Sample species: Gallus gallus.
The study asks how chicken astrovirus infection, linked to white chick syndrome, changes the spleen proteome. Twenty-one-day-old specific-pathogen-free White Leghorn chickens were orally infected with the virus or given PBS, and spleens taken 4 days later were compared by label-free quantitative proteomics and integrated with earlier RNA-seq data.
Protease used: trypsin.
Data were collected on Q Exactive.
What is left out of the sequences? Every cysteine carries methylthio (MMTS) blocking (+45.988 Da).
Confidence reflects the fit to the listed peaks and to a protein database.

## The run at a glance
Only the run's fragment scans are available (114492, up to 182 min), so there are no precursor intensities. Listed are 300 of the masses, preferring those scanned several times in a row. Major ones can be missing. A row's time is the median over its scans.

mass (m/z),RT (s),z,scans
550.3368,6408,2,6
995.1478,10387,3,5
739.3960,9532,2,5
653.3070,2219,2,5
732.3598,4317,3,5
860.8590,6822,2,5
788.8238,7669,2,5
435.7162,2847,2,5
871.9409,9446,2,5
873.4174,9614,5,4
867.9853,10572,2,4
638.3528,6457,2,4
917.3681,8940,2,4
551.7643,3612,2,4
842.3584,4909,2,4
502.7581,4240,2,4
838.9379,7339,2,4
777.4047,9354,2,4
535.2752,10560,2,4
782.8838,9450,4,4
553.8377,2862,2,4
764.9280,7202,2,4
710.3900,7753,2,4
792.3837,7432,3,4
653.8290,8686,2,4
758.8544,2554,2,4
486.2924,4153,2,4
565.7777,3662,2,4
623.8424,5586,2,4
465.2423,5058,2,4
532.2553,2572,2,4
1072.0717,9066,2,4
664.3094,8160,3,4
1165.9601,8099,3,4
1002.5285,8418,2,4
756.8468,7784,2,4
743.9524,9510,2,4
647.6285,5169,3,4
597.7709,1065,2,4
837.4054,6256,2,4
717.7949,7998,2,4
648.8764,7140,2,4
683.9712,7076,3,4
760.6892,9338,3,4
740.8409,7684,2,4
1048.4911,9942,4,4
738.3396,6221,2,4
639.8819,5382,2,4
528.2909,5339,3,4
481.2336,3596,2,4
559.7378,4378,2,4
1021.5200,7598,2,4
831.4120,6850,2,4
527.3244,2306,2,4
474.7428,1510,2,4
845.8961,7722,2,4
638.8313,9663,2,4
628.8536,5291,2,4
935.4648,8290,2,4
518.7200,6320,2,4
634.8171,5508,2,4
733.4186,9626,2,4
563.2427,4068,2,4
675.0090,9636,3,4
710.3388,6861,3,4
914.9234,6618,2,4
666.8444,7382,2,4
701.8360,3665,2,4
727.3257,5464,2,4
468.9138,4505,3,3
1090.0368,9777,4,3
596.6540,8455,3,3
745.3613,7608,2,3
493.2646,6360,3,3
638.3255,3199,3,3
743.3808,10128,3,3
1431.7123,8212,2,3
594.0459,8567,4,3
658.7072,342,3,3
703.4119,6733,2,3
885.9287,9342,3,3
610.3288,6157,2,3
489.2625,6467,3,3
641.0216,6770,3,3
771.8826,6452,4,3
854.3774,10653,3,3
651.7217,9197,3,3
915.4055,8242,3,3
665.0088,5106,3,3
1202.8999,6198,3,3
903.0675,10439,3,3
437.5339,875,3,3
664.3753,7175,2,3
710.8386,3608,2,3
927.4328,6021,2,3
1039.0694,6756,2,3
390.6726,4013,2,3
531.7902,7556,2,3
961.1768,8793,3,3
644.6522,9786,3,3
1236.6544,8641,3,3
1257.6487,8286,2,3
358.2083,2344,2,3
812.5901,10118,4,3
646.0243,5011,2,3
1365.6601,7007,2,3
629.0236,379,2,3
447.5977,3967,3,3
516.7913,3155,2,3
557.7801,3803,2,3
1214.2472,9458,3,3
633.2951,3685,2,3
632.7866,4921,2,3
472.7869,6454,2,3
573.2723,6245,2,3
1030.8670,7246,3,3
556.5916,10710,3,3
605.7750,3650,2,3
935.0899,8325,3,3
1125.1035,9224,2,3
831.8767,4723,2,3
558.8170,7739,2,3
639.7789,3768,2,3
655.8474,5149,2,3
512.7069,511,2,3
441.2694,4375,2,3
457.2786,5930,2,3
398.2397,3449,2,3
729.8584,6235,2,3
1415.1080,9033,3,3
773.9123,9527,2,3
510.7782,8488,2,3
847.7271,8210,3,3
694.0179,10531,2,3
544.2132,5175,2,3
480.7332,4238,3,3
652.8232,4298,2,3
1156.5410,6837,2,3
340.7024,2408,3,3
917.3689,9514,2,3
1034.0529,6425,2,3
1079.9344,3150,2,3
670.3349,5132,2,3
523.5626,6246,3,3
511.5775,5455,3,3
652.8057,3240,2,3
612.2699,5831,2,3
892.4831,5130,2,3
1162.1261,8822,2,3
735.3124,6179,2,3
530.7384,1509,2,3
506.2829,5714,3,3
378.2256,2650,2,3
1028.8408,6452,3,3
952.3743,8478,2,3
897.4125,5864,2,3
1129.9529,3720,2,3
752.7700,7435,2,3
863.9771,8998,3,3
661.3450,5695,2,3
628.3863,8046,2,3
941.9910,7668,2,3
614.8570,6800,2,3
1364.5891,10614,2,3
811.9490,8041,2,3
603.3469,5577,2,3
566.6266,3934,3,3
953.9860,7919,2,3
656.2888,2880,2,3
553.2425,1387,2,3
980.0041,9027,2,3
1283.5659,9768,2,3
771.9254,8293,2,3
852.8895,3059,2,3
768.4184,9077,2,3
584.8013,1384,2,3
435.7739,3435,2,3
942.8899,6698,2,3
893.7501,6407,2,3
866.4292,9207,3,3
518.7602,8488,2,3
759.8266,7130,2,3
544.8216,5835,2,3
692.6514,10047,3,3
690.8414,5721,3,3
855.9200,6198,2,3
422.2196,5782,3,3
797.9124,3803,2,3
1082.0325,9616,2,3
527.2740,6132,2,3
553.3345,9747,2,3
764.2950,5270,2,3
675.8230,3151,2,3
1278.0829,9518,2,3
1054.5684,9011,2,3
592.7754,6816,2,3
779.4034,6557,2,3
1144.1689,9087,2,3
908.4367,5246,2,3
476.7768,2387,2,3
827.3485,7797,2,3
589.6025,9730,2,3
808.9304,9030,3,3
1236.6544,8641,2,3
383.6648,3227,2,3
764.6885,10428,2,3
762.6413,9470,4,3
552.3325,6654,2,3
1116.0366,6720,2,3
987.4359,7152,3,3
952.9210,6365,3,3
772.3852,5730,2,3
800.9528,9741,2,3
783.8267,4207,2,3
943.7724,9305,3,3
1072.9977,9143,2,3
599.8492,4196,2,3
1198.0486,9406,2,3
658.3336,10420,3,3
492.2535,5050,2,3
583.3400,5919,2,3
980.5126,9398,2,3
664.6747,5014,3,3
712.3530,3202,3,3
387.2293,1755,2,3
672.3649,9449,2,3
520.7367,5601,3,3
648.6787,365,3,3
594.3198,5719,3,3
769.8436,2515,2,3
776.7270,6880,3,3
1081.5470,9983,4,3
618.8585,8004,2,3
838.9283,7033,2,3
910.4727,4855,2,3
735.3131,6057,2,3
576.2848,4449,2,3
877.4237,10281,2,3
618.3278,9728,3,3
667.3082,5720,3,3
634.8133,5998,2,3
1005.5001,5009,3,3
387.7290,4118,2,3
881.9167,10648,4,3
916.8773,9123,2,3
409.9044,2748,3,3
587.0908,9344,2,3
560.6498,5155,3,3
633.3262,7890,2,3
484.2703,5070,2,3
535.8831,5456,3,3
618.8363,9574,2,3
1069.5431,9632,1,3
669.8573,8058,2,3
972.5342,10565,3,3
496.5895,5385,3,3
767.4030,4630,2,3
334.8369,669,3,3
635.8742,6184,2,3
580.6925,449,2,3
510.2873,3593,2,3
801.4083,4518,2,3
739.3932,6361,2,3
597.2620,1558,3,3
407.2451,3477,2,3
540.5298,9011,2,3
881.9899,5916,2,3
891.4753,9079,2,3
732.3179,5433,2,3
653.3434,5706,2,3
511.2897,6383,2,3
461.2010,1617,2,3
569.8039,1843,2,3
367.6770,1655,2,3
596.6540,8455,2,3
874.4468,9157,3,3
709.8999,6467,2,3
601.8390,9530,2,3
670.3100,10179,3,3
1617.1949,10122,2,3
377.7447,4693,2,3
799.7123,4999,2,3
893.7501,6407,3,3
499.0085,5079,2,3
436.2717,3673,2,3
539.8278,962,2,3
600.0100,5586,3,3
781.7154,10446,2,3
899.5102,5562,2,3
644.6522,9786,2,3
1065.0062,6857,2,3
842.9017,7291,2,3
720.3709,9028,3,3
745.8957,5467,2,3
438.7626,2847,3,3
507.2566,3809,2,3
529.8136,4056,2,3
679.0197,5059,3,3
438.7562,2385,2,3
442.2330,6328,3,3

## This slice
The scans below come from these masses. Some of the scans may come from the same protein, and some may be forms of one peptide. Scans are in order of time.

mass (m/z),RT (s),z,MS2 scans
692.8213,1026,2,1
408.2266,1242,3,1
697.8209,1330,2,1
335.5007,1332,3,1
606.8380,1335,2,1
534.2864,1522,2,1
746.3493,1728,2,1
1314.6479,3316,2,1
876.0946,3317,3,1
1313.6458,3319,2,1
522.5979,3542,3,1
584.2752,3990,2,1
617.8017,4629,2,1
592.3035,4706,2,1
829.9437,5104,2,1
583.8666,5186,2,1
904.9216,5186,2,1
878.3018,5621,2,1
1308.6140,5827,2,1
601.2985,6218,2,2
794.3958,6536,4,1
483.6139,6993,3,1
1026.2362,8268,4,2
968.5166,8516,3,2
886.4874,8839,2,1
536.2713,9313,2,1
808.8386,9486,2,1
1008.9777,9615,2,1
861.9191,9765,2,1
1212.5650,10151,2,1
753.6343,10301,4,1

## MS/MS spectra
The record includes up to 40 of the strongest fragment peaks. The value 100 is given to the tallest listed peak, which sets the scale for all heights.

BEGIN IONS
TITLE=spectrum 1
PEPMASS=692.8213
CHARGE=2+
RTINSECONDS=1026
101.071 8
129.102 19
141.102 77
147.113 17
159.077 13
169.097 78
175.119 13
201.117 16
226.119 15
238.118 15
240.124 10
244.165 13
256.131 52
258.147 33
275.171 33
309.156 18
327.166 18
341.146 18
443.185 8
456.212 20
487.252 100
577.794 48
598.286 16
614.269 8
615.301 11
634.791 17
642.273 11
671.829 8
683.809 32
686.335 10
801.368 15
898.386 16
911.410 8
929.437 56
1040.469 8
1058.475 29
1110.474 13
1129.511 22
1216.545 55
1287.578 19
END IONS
Suggested sequence: PASAEGEQQPDQK (confidence 99%)
Protein: Ubiquitin carboxyl-terminal hydrolase (USP5, A0A8V0ZUX9)
Fragment matches: [(101.071, "Q immonium"), (129.102, "y1-H2O"), (141.102, "a2"), (147.113, "y1"), (159.077, "int(AS)"), (169.097, "b2"), (226.119, "int(QP)"), (238.118, "b3-H2O"), (256.131, "b3"), (258.147, "y2-NH3"), (275.171, "y2"), (309.156, "b4-H2O"), (327.166, "b4"), (341.146, "int(QPD)"), (443.185, "int(GEQQ)"), (456.212, "b5"), (487.252, "y4"), (598.286, "y5-NH3"), (642.273, "b7"), (683.809, "p-H2O++"), (898.386, "b9"), (929.437, "y8"), (1040.469, "y9-H2O"), (1058.475, "y9"), (1110.474, "b11"), (1129.511, "y10"), (1216.545, "y11"), (1287.578, "y12")]

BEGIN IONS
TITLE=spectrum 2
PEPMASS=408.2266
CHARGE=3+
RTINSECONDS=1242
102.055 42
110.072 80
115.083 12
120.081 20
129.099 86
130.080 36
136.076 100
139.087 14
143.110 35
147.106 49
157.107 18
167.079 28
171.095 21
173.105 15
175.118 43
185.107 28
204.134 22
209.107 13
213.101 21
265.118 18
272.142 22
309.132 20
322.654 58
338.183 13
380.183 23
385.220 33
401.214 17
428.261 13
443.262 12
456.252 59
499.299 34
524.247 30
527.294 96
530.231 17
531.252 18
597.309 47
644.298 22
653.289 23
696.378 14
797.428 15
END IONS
Suggested sequence: RDIAAVGNHAAK (confidence 90%)
Protein: NEDD8-activating enzyme E1 regulatory subunit (NAE1, Q5ZIE6)
Fragment matches: [(110.072, "H immonium"), (309.132, "int(GNH)"), (385.220, "b3"), (428.261, "a4"), (456.252, "b4"), (499.299, "a5"), (527.294, "b5"), (597.309, "y6"), (696.378, "y7"), (797.428, "b8")]

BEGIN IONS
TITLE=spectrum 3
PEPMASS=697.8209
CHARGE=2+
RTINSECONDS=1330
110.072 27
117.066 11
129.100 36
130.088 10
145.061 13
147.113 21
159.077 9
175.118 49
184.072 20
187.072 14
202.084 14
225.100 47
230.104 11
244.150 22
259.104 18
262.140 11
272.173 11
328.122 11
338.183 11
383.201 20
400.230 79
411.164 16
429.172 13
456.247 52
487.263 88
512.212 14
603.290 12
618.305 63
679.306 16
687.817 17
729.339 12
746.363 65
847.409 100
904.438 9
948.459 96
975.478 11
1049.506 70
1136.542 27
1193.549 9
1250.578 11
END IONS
Suggested sequence: GSGGSTTTQMSPQR (confidence 99%)
Protein: Integrin beta (ITGB3, A0A8V0ZXS8)
Fragment matches: [(117.066, "a2"), (145.061, "b2"), (175.118, "y1"), (184.072, "b3-H2O"), (202.084, "b3"), (259.104, "b4"), (328.122, "b5-H2O"), (383.201, "y3-NH3"), (400.230, "y3"), (429.172, "b6-H2O"), (487.263, "y4"), (618.305, "y5"), (729.339, "y6-NH3"), (746.363, "y6"), (847.409, "y7"), (948.459, "y8"), (1049.506, "y9"), (1136.542, "y10"), (1193.549, "y11"), (1250.578, "y12")]

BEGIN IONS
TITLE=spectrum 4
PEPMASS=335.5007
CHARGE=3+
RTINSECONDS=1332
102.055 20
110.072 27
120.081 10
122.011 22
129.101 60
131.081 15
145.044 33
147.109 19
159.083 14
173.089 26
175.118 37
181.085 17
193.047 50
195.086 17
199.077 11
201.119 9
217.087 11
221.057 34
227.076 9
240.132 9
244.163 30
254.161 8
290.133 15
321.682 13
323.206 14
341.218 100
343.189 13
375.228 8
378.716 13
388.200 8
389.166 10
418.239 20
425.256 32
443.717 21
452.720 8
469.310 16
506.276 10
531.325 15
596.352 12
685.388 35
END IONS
Suggested sequence: VCASEKPPK (confidence 99%)
Protein: Ubiquitin carboxyl-terminal hydrolase (USP5, A0A8V0ZUX9)
Fragment matches: [(102.055, "E immonium"), (129.101, "y1-H2O"), (244.163, "y2"), (323.206, "y3-H2O"), (341.218, "y3"), (378.716, "y7++"), (469.310, "y4"), (685.388, "y6")]

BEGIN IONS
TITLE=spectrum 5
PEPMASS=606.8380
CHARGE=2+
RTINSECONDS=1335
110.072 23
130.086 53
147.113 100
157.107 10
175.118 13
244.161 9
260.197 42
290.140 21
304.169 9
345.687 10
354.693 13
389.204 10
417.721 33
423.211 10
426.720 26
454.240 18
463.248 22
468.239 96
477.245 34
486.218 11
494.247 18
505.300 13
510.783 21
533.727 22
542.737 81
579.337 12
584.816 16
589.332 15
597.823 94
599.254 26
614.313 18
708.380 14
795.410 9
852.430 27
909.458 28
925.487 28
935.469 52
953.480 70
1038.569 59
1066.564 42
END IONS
Suggested sequence: REHALTSGTIK (confidence 99%)
Protein: Elongin-C (TCEB1, Q5ZJT7)
Fragment matches: [(110.072, "H immonium"), (130.086, "y1-NH3"), (147.113, "y1"), (260.197, "y2"), (304.169, "b5++"), (345.687, "b6-H2O++"), (354.693, "b6++"), (389.204, "b7-H2O++"), (423.211, "b3"), (426.720, "b8++"), (468.239, "b9-H2O++"), (477.245, "b9++"), (494.247, "b4"), (505.300, "y5"), (708.380, "b6"), (795.410, "b7"), (852.430, "b8"), (925.487, "a9"), (935.469, "b9-H2O"), (953.480, "b9"), (1038.569, "a10"), (1066.564, "b10")]

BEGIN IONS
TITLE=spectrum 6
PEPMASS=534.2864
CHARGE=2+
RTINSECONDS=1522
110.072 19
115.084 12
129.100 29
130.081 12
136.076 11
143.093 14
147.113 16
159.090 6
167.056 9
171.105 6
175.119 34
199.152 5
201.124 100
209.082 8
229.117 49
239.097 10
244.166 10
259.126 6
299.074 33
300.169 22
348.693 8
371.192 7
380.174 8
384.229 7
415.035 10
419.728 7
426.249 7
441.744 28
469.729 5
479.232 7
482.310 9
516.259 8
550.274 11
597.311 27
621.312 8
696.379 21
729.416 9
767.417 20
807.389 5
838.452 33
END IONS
Suggested sequence: DIAAVGNHAAK picked at isotope +1 (confidence 99%)
Protein: NEDD8-activating enzyme E1 regulatory subunit (NAE1, Q5ZIE6)
Fragment matches: [(110.072, "H immonium"), (147.113, "y1"), (201.124, "a2"), (229.117, "b2"), (348.693, "y7++"), (371.192, "b4"), (419.728, "y9++"), (426.249, "y4"), (597.311, "y6"), (696.379, "y7"), (767.417, "y8"), (838.452, "y9")]

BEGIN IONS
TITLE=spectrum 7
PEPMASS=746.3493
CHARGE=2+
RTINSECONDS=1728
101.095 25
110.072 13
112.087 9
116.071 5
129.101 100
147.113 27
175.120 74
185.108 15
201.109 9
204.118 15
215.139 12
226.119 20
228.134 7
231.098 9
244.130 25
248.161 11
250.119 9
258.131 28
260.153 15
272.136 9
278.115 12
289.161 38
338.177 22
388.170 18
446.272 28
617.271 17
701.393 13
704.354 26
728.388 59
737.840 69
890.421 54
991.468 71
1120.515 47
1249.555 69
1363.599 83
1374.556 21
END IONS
Suggested sequence: KNEETGEEELSAR (confidence 99%)
Protein: Serine/threonine-protein phosphatase PGAM5, mitochondrial (PGAM5, A0A8V0ZA69)
Fragment matches: [(112.087, "R-NH3 immonium"), (175.120, "y1"), (226.119, "b2-NH3"), (231.098, "int(ET)"), (446.272, "y4"), (704.354, "y6"), (737.840, "p-NH3++"), (890.421, "y8"), (991.468, "y9"), (1120.515, "y10"), (1249.555, "y11"), (1363.599, "y12")]

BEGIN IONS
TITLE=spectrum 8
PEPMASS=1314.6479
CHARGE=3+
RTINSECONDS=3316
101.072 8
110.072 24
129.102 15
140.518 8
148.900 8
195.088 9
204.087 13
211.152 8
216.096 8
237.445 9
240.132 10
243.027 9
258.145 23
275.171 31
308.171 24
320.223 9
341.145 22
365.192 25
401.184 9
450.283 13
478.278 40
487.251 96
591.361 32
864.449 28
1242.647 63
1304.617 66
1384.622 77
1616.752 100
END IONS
Suggested sequence: LGHGLLSGEYSKPASAEGEQQPDQKGVQN(deam)GIAPRM(ox)FK (confidence 35%)
Protein: Ubiquitin carboxyl-terminal hydrolase (USP5, A0A8V0ZUX9), if the peptide is right
Fragment matches: [(101.072, "Q immonium"), (110.072, "H immonium"), (129.102, "y1-H2O"), (240.132, "int(LSG-H2O)"), (258.145, "int(LSG)"), (308.171, "b3"), (341.145, "int(QPD)"), (365.192, "b4"), (450.283, "a5"), (478.278, "b5"), (591.361, "b6"), (864.449, "b9"), (1242.647, "b12"), (1304.617, "b25++")]

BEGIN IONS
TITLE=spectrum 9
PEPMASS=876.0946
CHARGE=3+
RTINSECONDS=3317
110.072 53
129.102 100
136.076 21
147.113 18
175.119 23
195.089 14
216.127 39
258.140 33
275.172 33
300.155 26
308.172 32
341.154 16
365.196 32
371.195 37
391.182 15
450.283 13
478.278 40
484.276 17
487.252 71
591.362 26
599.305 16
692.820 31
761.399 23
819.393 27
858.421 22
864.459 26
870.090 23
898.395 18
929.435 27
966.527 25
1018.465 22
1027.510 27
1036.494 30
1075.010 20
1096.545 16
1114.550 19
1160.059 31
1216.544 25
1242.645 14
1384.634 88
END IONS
Against scan 1, the neutral mass is about 1241.63 Da heavier. The peaks in common include that scan's y1, y2, y4, y8 and y11.
Suggested sequence: LGHGLLSGEYSKPASAEGEQQPDQK (confidence 99%)
Protein: Ubiquitin carboxyl-terminal hydrolase (USP5, A0A8V0ZUX9)
Fragment matches: [(110.072, "H immonium"), (129.102, "y1-H2O"), (136.076, "Y immonium"), (147.113, "y1"), (195.089, "int(GH)"), (275.172, "y2"), (308.172, "b3"), (365.196, "b4"), (450.283, "a5"), (478.278, "b5"), (487.252, "y4"), (591.362, "b6"), (692.820, "y13++"), (819.393, "y23+++"), (864.459, "b9"), (870.090, "p-H2O+++"), (929.435, "y8"), (1018.465, "y19++"), (1075.010, "y20++"), (1096.545, "b11-H2O"), (1114.550, "b11"), (1160.059, "y22++"), (1216.544, "y11"), (1242.645, "b12"), (1384.634, "y13")]

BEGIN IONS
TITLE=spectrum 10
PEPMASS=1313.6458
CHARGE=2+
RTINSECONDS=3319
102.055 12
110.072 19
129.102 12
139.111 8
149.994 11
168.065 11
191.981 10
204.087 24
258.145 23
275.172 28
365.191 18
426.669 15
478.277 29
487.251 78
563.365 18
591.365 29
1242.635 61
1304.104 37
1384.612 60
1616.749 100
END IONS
Same neutral mass as scan 9, in a different charge state and at about the same time. The peaks in common include that scan's b4, b5, b6, b12, y2, y4 and y13.
Suggested sequence: LGHGLLSGEYSKPASAEGEQQPDQK (confidence 90%)
Protein: Ubiquitin carboxyl-terminal hydrolase (USP5, A0A8V0ZUX9)
Fragment matches: [(102.055, "E immonium"), (110.072, "H immonium"), (129.102, "y1-H2O"), (258.145, "y2-NH3"), (275.172, "y2"), (365.191, "b4"), (478.277, "b5"), (487.251, "y4"), (563.365, "a6"), (591.365, "b6"), (1242.635, "b12"), (1384.612, "y13")]

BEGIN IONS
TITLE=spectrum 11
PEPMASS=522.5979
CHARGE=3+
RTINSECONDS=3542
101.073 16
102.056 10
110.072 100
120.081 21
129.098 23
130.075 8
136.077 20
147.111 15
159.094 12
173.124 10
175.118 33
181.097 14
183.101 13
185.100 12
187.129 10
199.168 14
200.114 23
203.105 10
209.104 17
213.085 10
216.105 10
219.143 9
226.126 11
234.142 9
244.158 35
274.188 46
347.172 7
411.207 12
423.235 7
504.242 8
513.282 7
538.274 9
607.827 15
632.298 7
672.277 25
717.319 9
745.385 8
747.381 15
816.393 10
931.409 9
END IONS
Suggested sequence: HAFSLHQLQN(deam)DVR (confidence 95%)
Protein: Ubiquitin carboxyl-terminal hydrolase (USP5, A0A8V0ZUX9)
Fragment matches: [(110.072, "H immonium"), (120.081, "F immonium"), (175.118, "y1"), (209.104, "b2"), (274.188, "y2"), (411.207, "b7++"), (504.242, "y4"), (538.274, "b5-H2O"), (632.298, "y5"), (745.385, "y6")]

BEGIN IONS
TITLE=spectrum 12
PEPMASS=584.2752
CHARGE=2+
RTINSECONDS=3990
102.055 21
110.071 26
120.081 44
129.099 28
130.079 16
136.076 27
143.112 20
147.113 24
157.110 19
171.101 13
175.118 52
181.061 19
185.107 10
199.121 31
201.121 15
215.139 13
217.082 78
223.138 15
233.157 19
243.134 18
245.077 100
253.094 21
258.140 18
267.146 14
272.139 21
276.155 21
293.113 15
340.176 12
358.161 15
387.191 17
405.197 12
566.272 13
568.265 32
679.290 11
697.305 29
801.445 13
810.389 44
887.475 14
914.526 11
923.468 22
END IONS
Suggested sequence: DELLEYEEK (confidence 99%)
Protein: Ubiquitin carboxyl-terminal hydrolase (USP5, A0A8V0ZUX9)
Fragment matches: [(102.055, "E immonium"), (136.076, "Y immonium"), (147.113, "y1"), (215.139, "int(EL-CO)"), (217.082, "a2"), (243.134, "int(EL)"), (245.077, "b2"), (276.155, "y2"), (293.113, "int(EY)"), (358.161, "b3"), (387.191, "y3-H2O"), (405.197, "y3"), (568.265, "y4"), (679.290, "y5-H2O"), (697.305, "y5"), (810.389, "y6"), (923.468, "y7")]

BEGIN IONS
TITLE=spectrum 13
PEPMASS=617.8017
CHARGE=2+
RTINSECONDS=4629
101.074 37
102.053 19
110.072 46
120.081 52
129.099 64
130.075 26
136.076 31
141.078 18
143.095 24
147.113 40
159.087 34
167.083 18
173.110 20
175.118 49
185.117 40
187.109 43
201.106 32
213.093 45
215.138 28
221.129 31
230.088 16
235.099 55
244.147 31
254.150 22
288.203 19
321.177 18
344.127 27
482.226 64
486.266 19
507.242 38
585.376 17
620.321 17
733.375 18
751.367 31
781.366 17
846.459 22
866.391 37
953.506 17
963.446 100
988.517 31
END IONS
Suggested sequence: GTIPDMIADSSK (confidence 99%)
Protein: NEDD8-activating enzyme E1 regulatory subunit (NAE1, Q5ZIE6)
Fragment matches: [(147.113, "y1"), (254.150, "b3-H2O"), (321.177, "y3"), (344.127, "int(PDM)"), (482.226, "y9++"), (507.242, "y5"), (620.321, "y6"), (751.367, "y7"), (866.391, "y8"), (963.446, "y9")]

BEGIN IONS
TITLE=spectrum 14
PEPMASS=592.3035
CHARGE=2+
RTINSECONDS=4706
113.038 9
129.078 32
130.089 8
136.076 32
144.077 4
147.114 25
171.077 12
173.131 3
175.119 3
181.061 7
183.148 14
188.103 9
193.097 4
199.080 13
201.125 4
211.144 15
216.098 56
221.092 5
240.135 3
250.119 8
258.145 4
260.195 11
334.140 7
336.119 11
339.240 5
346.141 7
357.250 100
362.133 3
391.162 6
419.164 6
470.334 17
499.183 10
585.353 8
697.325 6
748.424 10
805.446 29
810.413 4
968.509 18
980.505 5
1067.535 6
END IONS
Suggested sequence: TNYGYDIPLK (confidence 99%)
Protein: Proteasome subunit alpha type (PSMA3, Q5ZLI2)
Fragment matches: [(130.089, "y1-NH3"), (136.076, "Y immonium"), (147.114, "y1"), (183.148, "int(IP-CO)"), (188.103, "a2"), (193.097, "int(YG-CO)"), (211.144, "int(IP)"), (216.098, "b2"), (221.092, "int(YG)"), (260.195, "y2"), (336.119, "int(GYD)"), (339.240, "y3-H2O"), (357.250, "y3"), (362.133, "b3-NH3"), (470.334, "y4"), (499.183, "int(YGYD)"), (748.424, "y6"), (805.446, "y7"), (968.509, "y8")]

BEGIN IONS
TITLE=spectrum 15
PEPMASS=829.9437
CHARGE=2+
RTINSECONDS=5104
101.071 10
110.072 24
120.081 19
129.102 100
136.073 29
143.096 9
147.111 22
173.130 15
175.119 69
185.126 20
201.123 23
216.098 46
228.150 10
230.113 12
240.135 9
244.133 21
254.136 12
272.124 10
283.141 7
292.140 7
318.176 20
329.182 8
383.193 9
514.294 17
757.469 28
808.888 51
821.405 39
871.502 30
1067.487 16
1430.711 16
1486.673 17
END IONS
Suggested sequence: no confident match

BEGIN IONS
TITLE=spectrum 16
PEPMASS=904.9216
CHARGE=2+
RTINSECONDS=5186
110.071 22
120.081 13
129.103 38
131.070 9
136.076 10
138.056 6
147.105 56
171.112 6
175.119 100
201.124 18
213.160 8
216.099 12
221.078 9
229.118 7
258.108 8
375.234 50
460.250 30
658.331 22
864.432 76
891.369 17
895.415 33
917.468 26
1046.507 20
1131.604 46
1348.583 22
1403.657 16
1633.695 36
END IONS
Suggested sequence: VCRDEIETVQELGDR picked at isotope +1 (confidence 90%)
Protein: Integrin beta (ITGB3, A0A8V0ZXS8)
Fragment matches: [(171.112, "int(LG)"), (175.119, "y1"), (201.124, "int(TV)"), (221.078, "a2"), (258.108, "int(QE)"), (460.250, "y4"), (891.369, "b7"), (895.415, "p-H2O++"), (917.468, "y8"), (1046.507, "y9"), (1348.583, "b11"), (1403.657, "y12"), (1633.695, "b14")]

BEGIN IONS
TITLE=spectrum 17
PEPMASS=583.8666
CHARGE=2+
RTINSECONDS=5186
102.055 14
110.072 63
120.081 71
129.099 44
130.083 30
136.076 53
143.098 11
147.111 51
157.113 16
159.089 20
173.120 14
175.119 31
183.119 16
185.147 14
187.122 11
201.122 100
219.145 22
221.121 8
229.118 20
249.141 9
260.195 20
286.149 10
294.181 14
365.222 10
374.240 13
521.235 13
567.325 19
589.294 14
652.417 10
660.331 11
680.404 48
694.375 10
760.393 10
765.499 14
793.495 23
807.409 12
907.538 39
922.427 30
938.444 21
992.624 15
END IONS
Suggested sequence: REPLALINLK (confidence 99%)
Protein: Serine/threonine-protein phosphatase PGAM5, mitochondrial (PGAM5, A0A8V0ZA69)
Fragment matches: [(102.055, "E immonium"), (147.111, "y1"), (260.195, "y2"), (286.149, "b2"), (374.240, "y3"), (567.325, "b5"), (680.404, "b6"), (765.499, "a7"), (793.495, "b7"), (907.538, "b8"), (992.624, "y9-H2O")]

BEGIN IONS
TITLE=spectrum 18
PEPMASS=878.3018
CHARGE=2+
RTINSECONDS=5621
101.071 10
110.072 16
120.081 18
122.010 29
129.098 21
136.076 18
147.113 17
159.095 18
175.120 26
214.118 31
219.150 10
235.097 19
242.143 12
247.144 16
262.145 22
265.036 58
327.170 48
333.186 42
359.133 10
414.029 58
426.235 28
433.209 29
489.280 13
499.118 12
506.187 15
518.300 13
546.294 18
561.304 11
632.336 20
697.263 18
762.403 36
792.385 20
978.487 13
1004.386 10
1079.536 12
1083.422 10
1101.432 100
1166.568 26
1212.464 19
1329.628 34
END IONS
Suggested sequence: CDCIQPGSYGNTCEK (confidence 90%)
Protein: Integrin beta (ITGB3, A0A8V0ZXS8)
Fragment matches: [(101.071, "Q immonium"), (122.010, "a1"), (136.076, "Y immonium"), (147.113, "y1"), (265.036, "b2"), (414.029, "b3"), (697.263, "y6"), (1004.386, "y9"), (1083.422, "y10-H2O"), (1101.432, "y10"), (1212.464, "y11-NH3")]

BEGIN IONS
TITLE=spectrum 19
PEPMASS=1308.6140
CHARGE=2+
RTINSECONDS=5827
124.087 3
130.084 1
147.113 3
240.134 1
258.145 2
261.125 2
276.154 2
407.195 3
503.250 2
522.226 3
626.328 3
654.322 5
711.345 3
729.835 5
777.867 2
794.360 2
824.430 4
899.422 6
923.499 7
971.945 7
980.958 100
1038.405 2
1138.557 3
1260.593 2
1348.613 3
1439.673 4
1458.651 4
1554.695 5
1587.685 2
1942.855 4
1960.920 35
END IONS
Suggested sequence: none found

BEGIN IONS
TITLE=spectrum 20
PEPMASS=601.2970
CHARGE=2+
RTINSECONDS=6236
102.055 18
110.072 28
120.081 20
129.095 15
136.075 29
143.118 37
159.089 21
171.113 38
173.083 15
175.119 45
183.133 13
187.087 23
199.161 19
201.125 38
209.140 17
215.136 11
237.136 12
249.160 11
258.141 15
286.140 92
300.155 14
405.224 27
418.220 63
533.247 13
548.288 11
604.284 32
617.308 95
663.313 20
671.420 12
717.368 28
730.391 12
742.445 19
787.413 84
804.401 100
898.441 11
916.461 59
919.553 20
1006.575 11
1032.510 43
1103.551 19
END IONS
Suggested sequence: DGLEGLPDMVR (confidence 99%)
Protein: Ubiquitin carboxyl-terminal hydrolase (USP5, A0A8V0ZUX9)
Fragment matches: [(102.055, "E immonium"), (175.119, "y1"), (286.140, "b3"), (300.155, "y5-H2O++"), (405.224, "y3"), (617.308, "y5"), (730.391, "y6"), (787.413, "y7"), (898.441, "y8-H2O"), (916.461, "y8")]

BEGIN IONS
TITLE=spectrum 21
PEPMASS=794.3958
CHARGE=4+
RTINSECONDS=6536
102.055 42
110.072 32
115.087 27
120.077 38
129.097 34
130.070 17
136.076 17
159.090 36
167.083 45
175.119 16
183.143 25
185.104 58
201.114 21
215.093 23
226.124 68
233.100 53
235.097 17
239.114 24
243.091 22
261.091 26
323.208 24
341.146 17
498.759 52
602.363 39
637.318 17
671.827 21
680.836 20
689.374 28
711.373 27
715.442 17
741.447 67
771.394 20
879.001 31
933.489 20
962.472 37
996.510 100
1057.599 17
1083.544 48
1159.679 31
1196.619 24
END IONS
Suggested sequence: EEKDKDDQDWETSSPPKPTVFISGVIAR (confidence 60%)
Protein: Death associated protein (DAP, A0A8V0X3T1), if the peptide is right
Fragment matches: [(102.055, "a1"), (159.090, "W immonium"), (175.119, "y1"), (323.208, "int(PPK)"), (602.363, "y6"), (715.442, "y7"), (741.447, "y14++"), (879.001, "y17++"), (1159.679, "y11")]

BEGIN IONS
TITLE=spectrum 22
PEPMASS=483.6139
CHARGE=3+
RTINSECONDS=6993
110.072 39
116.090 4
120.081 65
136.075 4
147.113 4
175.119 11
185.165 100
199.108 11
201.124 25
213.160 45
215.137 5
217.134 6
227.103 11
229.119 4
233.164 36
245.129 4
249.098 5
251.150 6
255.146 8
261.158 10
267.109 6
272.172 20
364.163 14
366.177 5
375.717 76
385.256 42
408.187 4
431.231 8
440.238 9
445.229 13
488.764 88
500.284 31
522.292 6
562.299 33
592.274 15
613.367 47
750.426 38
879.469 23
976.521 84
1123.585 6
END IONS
Suggested sequence: IVIFPEHLDIPR (confidence 99%)
Protein: Ubiquitin carboxyl-terminal hydrolase (USP5, A0A8V0ZUX9)
Fragment matches: [(110.072, "H immonium"), (120.081, "F immonium"), (175.119, "y1"), (185.165, "a2"), (199.108, "int(PE-CO)"), (201.124, "int(LD-CO)"), (213.160, "b2"), (217.134, "int(FP-CO)"), (227.103, "int(PE)"), (229.119, "int(LD)"), (233.164, "int(IF-CO)"), (245.129, "int(FP)"), (249.098, "int(EH-H2O)"), (251.150, "int(HL)"), (255.146, "y2-NH3"), (261.158, "int(IF)"), (267.109, "int(EH)"), (272.172, "y2"), (364.163, "int(PEH)"), (366.177, "int(HLD)"), (375.717, "y6++"), (385.256, "y3"), (431.231, "y7-H2O++"), (440.238, "y7++"), (488.764, "y8++"), (500.284, "y4"), (562.299, "y9++"), (592.274, "int(PEHLD)"), (613.367, "y5"), (750.426, "y6"), (879.469, "y7"), (976.521, "y8"), (1123.585, "y9")]

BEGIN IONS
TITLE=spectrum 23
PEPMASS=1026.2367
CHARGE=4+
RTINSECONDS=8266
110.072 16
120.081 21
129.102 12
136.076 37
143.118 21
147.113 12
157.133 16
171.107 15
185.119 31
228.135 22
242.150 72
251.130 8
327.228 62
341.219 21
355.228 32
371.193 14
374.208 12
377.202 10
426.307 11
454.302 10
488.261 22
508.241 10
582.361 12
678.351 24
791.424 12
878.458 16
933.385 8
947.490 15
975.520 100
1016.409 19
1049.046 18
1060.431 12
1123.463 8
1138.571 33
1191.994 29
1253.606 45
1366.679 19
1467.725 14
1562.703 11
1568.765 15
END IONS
Suggested sequence: LAGIVQPNDAQCHIDKDNFYSASTTLDYPSLGLMTEK (confidence 90%)
Protein: Integrin beta (ITGB3, A0A8V0ZXS8)
Fragment matches: [(110.072, "H immonium"), (120.081, "F immonium"), (129.102, "y1-H2O"), (136.076, "Y immonium"), (147.113, "y1"), (157.133, "a2"), (228.135, "int(VQ)"), (242.150, "b3"), (341.219, "int(IVQ)"), (355.228, "b4"), (377.202, "y3"), (426.307, "a5"), (454.302, "b5"), (488.261, "y9++"), (508.241, "y4"), (582.361, "b6"), (678.351, "y6"), (791.424, "y7"), (878.458, "y8"), (975.520, "y9"), (1138.571, "y10"), (1253.606, "y11"), (1366.679, "y12"), (1467.725, "y13"), (1568.765, "y14")]

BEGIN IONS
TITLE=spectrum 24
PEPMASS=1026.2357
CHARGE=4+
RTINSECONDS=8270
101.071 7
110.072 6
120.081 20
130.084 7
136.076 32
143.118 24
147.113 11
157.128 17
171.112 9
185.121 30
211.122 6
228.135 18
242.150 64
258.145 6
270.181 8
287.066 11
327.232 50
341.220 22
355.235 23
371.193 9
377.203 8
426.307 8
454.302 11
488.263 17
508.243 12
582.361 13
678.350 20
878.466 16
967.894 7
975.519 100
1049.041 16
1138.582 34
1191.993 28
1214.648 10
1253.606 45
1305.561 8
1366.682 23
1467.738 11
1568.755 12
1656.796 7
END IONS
Same precursor as scan 23 and at about the same time. Recurring here: that scan's y6, y8, y9, y9++, y10, y11, y12 and y13.
Suggested sequence: LAGIVQPNDAQCHIDKDNFYSASTTLDYPSLGLMTEK (confidence 90%)
Protein: Integrin beta (ITGB3, A0A8V0ZXS8)
Fragment matches: [(101.071, "Q immonium"), (110.072, "H immonium"), (120.081, "F immonium"), (130.084, "y1-NH3"), (136.076, "Y immonium"), (143.118, "int(GI-CO)"), (147.113, "y1"), (171.112, "int(GI)"), (228.135, "int(VQ)"), (242.150, "b3"), (258.145, "y2-H2O"), (270.181, "int(GIV)"), (287.066, "int(CH)"), (341.220, "int(IVQ)"), (355.235, "b4"), (377.203, "y3"), (426.307, "a5"), (454.302, "b5"), (488.263, "y9++"), (508.243, "y4"), (582.361, "b6"), (678.350, "y6"), (878.466, "y8"), (975.519, "y9"), (1138.582, "y10"), (1253.606, "y11"), (1366.682, "y12"), (1467.738, "y13")]

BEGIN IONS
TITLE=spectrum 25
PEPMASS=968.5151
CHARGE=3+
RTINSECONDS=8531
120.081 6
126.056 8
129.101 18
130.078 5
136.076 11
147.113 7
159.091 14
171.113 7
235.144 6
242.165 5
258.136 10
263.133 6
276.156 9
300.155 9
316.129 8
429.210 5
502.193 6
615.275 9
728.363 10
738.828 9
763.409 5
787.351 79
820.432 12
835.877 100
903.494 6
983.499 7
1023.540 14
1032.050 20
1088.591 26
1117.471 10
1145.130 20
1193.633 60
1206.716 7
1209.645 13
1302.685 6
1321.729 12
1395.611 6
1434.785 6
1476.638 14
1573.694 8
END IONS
Suggested sequence: IGEWELIQESGVQLKPLYGPGYTGIR (confidence 99%)
Protein: Ubiquitin carboxyl-terminal hydrolase (USP5, A0A8V0ZUX9)
Fragment matches: [(136.076, "Y immonium"), (159.091, "W immonium"), (171.113, "b2"), (300.155, "b3"), (316.129, "int(EW)"), (429.210, "int(WEL)"), (502.193, "int(GEWE)"), (615.275, "b5"), (728.363, "b6"), (763.409, "y7"), (820.432, "y8"), (903.494, "y17++"), (983.499, "y9"), (1023.540, "y19-NH3++"), (1032.050, "y19++"), (1088.591, "y20++"), (1145.130, "y21++"), (1193.633, "y11"), (1209.645, "y22++"), (1302.685, "y23++"), (1321.729, "y12")]

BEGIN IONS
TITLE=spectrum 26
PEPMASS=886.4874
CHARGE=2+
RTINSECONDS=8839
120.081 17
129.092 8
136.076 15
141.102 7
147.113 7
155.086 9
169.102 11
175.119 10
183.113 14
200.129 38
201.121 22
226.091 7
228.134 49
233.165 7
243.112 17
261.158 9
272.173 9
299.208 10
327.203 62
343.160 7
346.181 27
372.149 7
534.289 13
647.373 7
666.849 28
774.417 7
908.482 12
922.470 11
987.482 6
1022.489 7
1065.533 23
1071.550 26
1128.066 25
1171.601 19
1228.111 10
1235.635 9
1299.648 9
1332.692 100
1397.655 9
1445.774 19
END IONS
Suggested sequence: NLVLPGIGSFTIVDGNR (confidence 99%)
Protein: NEDD8-activating enzyme E1 regulatory subunit (NAE1, Q5ZIE6)
Fragment matches: [(120.081, "F immonium"), (175.119, "y1"), (228.134, "b2"), (299.208, "a3"), (327.203, "b3"), (346.181, "y3"), (666.849, "y13++"), (774.417, "y7"), (1065.533, "y10"), (1235.635, "y12"), (1332.692, "y13"), (1445.774, "y14")]
Apparently also in the isolation window: DINQEVYNFLSTAGAK, charge 2, m/z 885.44; its peaks: y1 147.113, b3 343.160, y6 534.289, y7 647.373, y9 908.482, y10 1071.550

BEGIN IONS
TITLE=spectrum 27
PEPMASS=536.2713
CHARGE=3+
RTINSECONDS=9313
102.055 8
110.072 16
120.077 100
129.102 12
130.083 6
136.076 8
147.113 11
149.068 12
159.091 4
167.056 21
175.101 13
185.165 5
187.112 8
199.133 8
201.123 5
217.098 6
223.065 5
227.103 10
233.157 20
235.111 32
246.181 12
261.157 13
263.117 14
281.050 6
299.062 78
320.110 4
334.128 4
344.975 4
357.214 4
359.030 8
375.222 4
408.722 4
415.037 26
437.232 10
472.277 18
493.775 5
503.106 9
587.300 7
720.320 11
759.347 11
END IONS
Suggested sequence: no reliable match

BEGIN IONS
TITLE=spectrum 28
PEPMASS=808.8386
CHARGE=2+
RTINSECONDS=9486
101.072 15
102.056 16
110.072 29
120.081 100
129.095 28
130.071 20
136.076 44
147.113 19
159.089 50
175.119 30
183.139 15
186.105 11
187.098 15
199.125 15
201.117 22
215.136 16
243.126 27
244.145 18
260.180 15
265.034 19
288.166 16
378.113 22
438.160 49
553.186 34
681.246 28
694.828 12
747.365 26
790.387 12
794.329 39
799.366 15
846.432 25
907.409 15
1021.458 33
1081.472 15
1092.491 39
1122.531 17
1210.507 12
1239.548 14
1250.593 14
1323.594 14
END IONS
Suggested sequence: CDLFANLLQN(deam)GCGR (confidence 99%)
Protein: Integrin beta (ITGB3, A0A8V0ZXS8)
Fragment matches: [(101.072, "Q immonium"), (120.081, "F immonium"), (175.119, "y1"), (265.034, "b2"), (378.113, "b3"), (438.160, "y4"), (553.186, "y5"), (681.246, "y6"), (794.329, "y7"), (907.409, "y8"), (1021.458, "y9"), (1092.491, "y10")]

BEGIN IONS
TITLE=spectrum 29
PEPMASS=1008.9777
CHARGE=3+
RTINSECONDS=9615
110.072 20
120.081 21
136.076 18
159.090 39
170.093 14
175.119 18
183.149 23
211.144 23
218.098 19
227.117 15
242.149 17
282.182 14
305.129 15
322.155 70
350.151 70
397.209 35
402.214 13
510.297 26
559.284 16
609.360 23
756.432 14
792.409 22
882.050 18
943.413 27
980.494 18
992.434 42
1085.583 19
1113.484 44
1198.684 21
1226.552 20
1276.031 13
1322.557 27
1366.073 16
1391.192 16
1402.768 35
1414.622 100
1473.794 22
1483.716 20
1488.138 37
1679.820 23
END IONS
Suggested sequence: no peptide assigned

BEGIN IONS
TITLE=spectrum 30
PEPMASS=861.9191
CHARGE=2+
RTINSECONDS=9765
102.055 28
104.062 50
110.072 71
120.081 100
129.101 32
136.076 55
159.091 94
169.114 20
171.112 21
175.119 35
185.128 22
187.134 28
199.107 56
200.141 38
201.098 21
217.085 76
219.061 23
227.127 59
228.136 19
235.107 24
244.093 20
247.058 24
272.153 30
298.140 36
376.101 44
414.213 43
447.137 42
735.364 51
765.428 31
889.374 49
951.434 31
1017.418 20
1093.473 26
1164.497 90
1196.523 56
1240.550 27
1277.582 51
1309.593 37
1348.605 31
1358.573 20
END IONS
Suggested sequence: NLWLNMTDGAILCGR (confidence 70%)
Protein: Ubiquitin carboxyl-terminal hydrolase (USP5, A0A8V0ZUX9), if the peptide is right
Fragment matches: [(159.091, "W immonium"), (175.119, "y1"), (200.141, "a2"), (228.136, "b2"), (244.093, "int(DGA)"), (414.213, "b3"), (735.364, "y7"), (951.434, "y9"), (1196.523, "y11"), (1309.593, "y12")]

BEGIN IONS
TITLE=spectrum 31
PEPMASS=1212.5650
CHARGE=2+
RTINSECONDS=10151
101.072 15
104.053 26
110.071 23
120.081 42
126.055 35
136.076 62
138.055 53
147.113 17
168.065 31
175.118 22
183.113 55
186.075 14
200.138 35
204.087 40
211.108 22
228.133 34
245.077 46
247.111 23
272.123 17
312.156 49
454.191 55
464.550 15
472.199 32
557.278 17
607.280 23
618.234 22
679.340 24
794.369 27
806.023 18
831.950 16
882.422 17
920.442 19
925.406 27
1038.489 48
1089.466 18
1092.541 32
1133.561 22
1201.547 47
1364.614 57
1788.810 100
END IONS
Suggested sequence: QVEDYPVDIYYLMDLSNSMK picked at isotope +1 (confidence 90%)
Protein: Integrin beta (ITGB3, A0A8V0ZXS8)
Fragment matches: [(101.072, "a1"), (104.053, "M immonium"), (136.076, "Y immonium"), (147.113, "y1"), (200.138, "a2"), (211.108, "b2-NH3"), (228.133, "b2"), (245.077, "int(ED)"), (312.156, "int(PVD)"), (454.191, "b4-H2O"), (472.199, "b4"), (618.234, "b5-NH3"), (679.340, "y6"), (794.369, "y7"), (925.406, "y8"), (1038.489, "y9"), (1201.547, "y10"), (1364.614, "y11")]

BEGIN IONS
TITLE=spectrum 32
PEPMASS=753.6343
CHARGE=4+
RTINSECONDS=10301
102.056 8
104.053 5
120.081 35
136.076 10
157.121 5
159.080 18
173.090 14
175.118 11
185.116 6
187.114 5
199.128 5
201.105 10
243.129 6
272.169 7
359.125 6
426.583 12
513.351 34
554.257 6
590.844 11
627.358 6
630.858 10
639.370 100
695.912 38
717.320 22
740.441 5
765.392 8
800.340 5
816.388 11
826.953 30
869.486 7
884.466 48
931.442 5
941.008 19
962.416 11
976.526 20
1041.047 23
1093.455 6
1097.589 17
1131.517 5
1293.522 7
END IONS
Suggested sequence: unassigned

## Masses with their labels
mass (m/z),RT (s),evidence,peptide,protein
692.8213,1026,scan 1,PASAEGEQQPDQK,USP5
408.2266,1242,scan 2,RDIAAVGNHAAK,NAE1
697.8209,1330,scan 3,GSGGSTTTQMSPQR,ITGB3
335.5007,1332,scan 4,VCASEKPPK,USP5
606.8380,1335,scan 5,REHALTSGTIK,TCEB1
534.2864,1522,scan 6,DIAAVGNHAAK picked at isotope +1,NAE1
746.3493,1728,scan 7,KNEETGEEELSAR,PGAM5
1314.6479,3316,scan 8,LGHGLLSGEYSKPASAEGEQQPDQKGVQN(deam)GIAPRM(ox)FK (only a guess),"USP5, if the peptide is right"
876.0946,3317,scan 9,LGHGLLSGEYSKPASAEGEQQPDQK,USP5
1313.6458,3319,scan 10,LGHGLLSGEYSKPASAEGEQQPDQK,USP5
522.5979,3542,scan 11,HAFSLHQLQN(deam)DVR,USP5
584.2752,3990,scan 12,DELLEYEEK,USP5
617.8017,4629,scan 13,GTIPDMIADSSK,NAE1
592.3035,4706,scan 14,TNYGYDIPLK,PSMA3
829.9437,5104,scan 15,no label,-
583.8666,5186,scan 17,REPLALINLK,PGAM5
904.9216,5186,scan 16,VCRDEIETVQELGDR picked at isotope +1,ITGB3
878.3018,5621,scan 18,CDCIQPGSYGNTCEK,ITGB3
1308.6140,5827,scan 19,no label,-
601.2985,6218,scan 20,DGLEGLPDMVR,USP5
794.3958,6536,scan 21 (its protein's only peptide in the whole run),EEKDKDDQDWETSSPPKPTVFISGVIAR (uncertain),"DAP, if the peptide is right (rests on one peptide)"
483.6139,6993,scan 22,IVIFPEHLDIPR,USP5
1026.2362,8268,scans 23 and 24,LAGIVQPNDAQCHIDKDNFYSASTTLDYPSLGLMTEK,ITGB3
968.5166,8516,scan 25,IGEWELIQESGVQLKPLYGPGYTGIR,USP5
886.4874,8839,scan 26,NLVLPGIGSFTIVDGNR,NAE1
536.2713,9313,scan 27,no label,-
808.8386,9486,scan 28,CDLFANLLQN(deam)GCGR,ITGB3
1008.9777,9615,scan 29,no label,-
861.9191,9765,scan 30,NLWLNMTDGAILCGR (uncertain),"USP5, if the peptide is right"
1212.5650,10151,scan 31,QVEDYPVDIYYLMDLSNSMK picked at isotope +1,ITGB3
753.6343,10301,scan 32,no label,-

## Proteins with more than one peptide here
- Scans 1, 4, 9, 10, 11, 12, 20, 22 and 25: 8 peptides of Ubiquitin carboxyl-terminal hydrolase (USP5, A0A8V0ZUX9). These scans cover residues 121-143, 178-190, 303-328, 379-403, 497-505 and 834-842 of its 855 residues. Scans 8 and 30 may belong here too.
- Scans 2, 6, 13 and 26: 4 peptides of NEDD8-activating enzyme E1 regulatory subunit (NAE1, Q5ZIE6). These scans cover residues 49-65, 328-339 and 353-364 of its 535 residues.
- Scans 3, 16, 18, 23, 24, 28 and 31: 6 peptides of Integrin beta (ITGB3, A0A8V0ZXS8). These scans cover residues 66-79, 101-114, 133-152, 289-325, 613-627 and 661-675 of its 790 residues.
- Scans 7 and 17: 2 peptides of Serine/threonine-protein phosphatase PGAM5, mitochondrial (PGAM5, A0A8V0ZA69). These scans cover residues 118-127 and 129-141 of its 341 residues.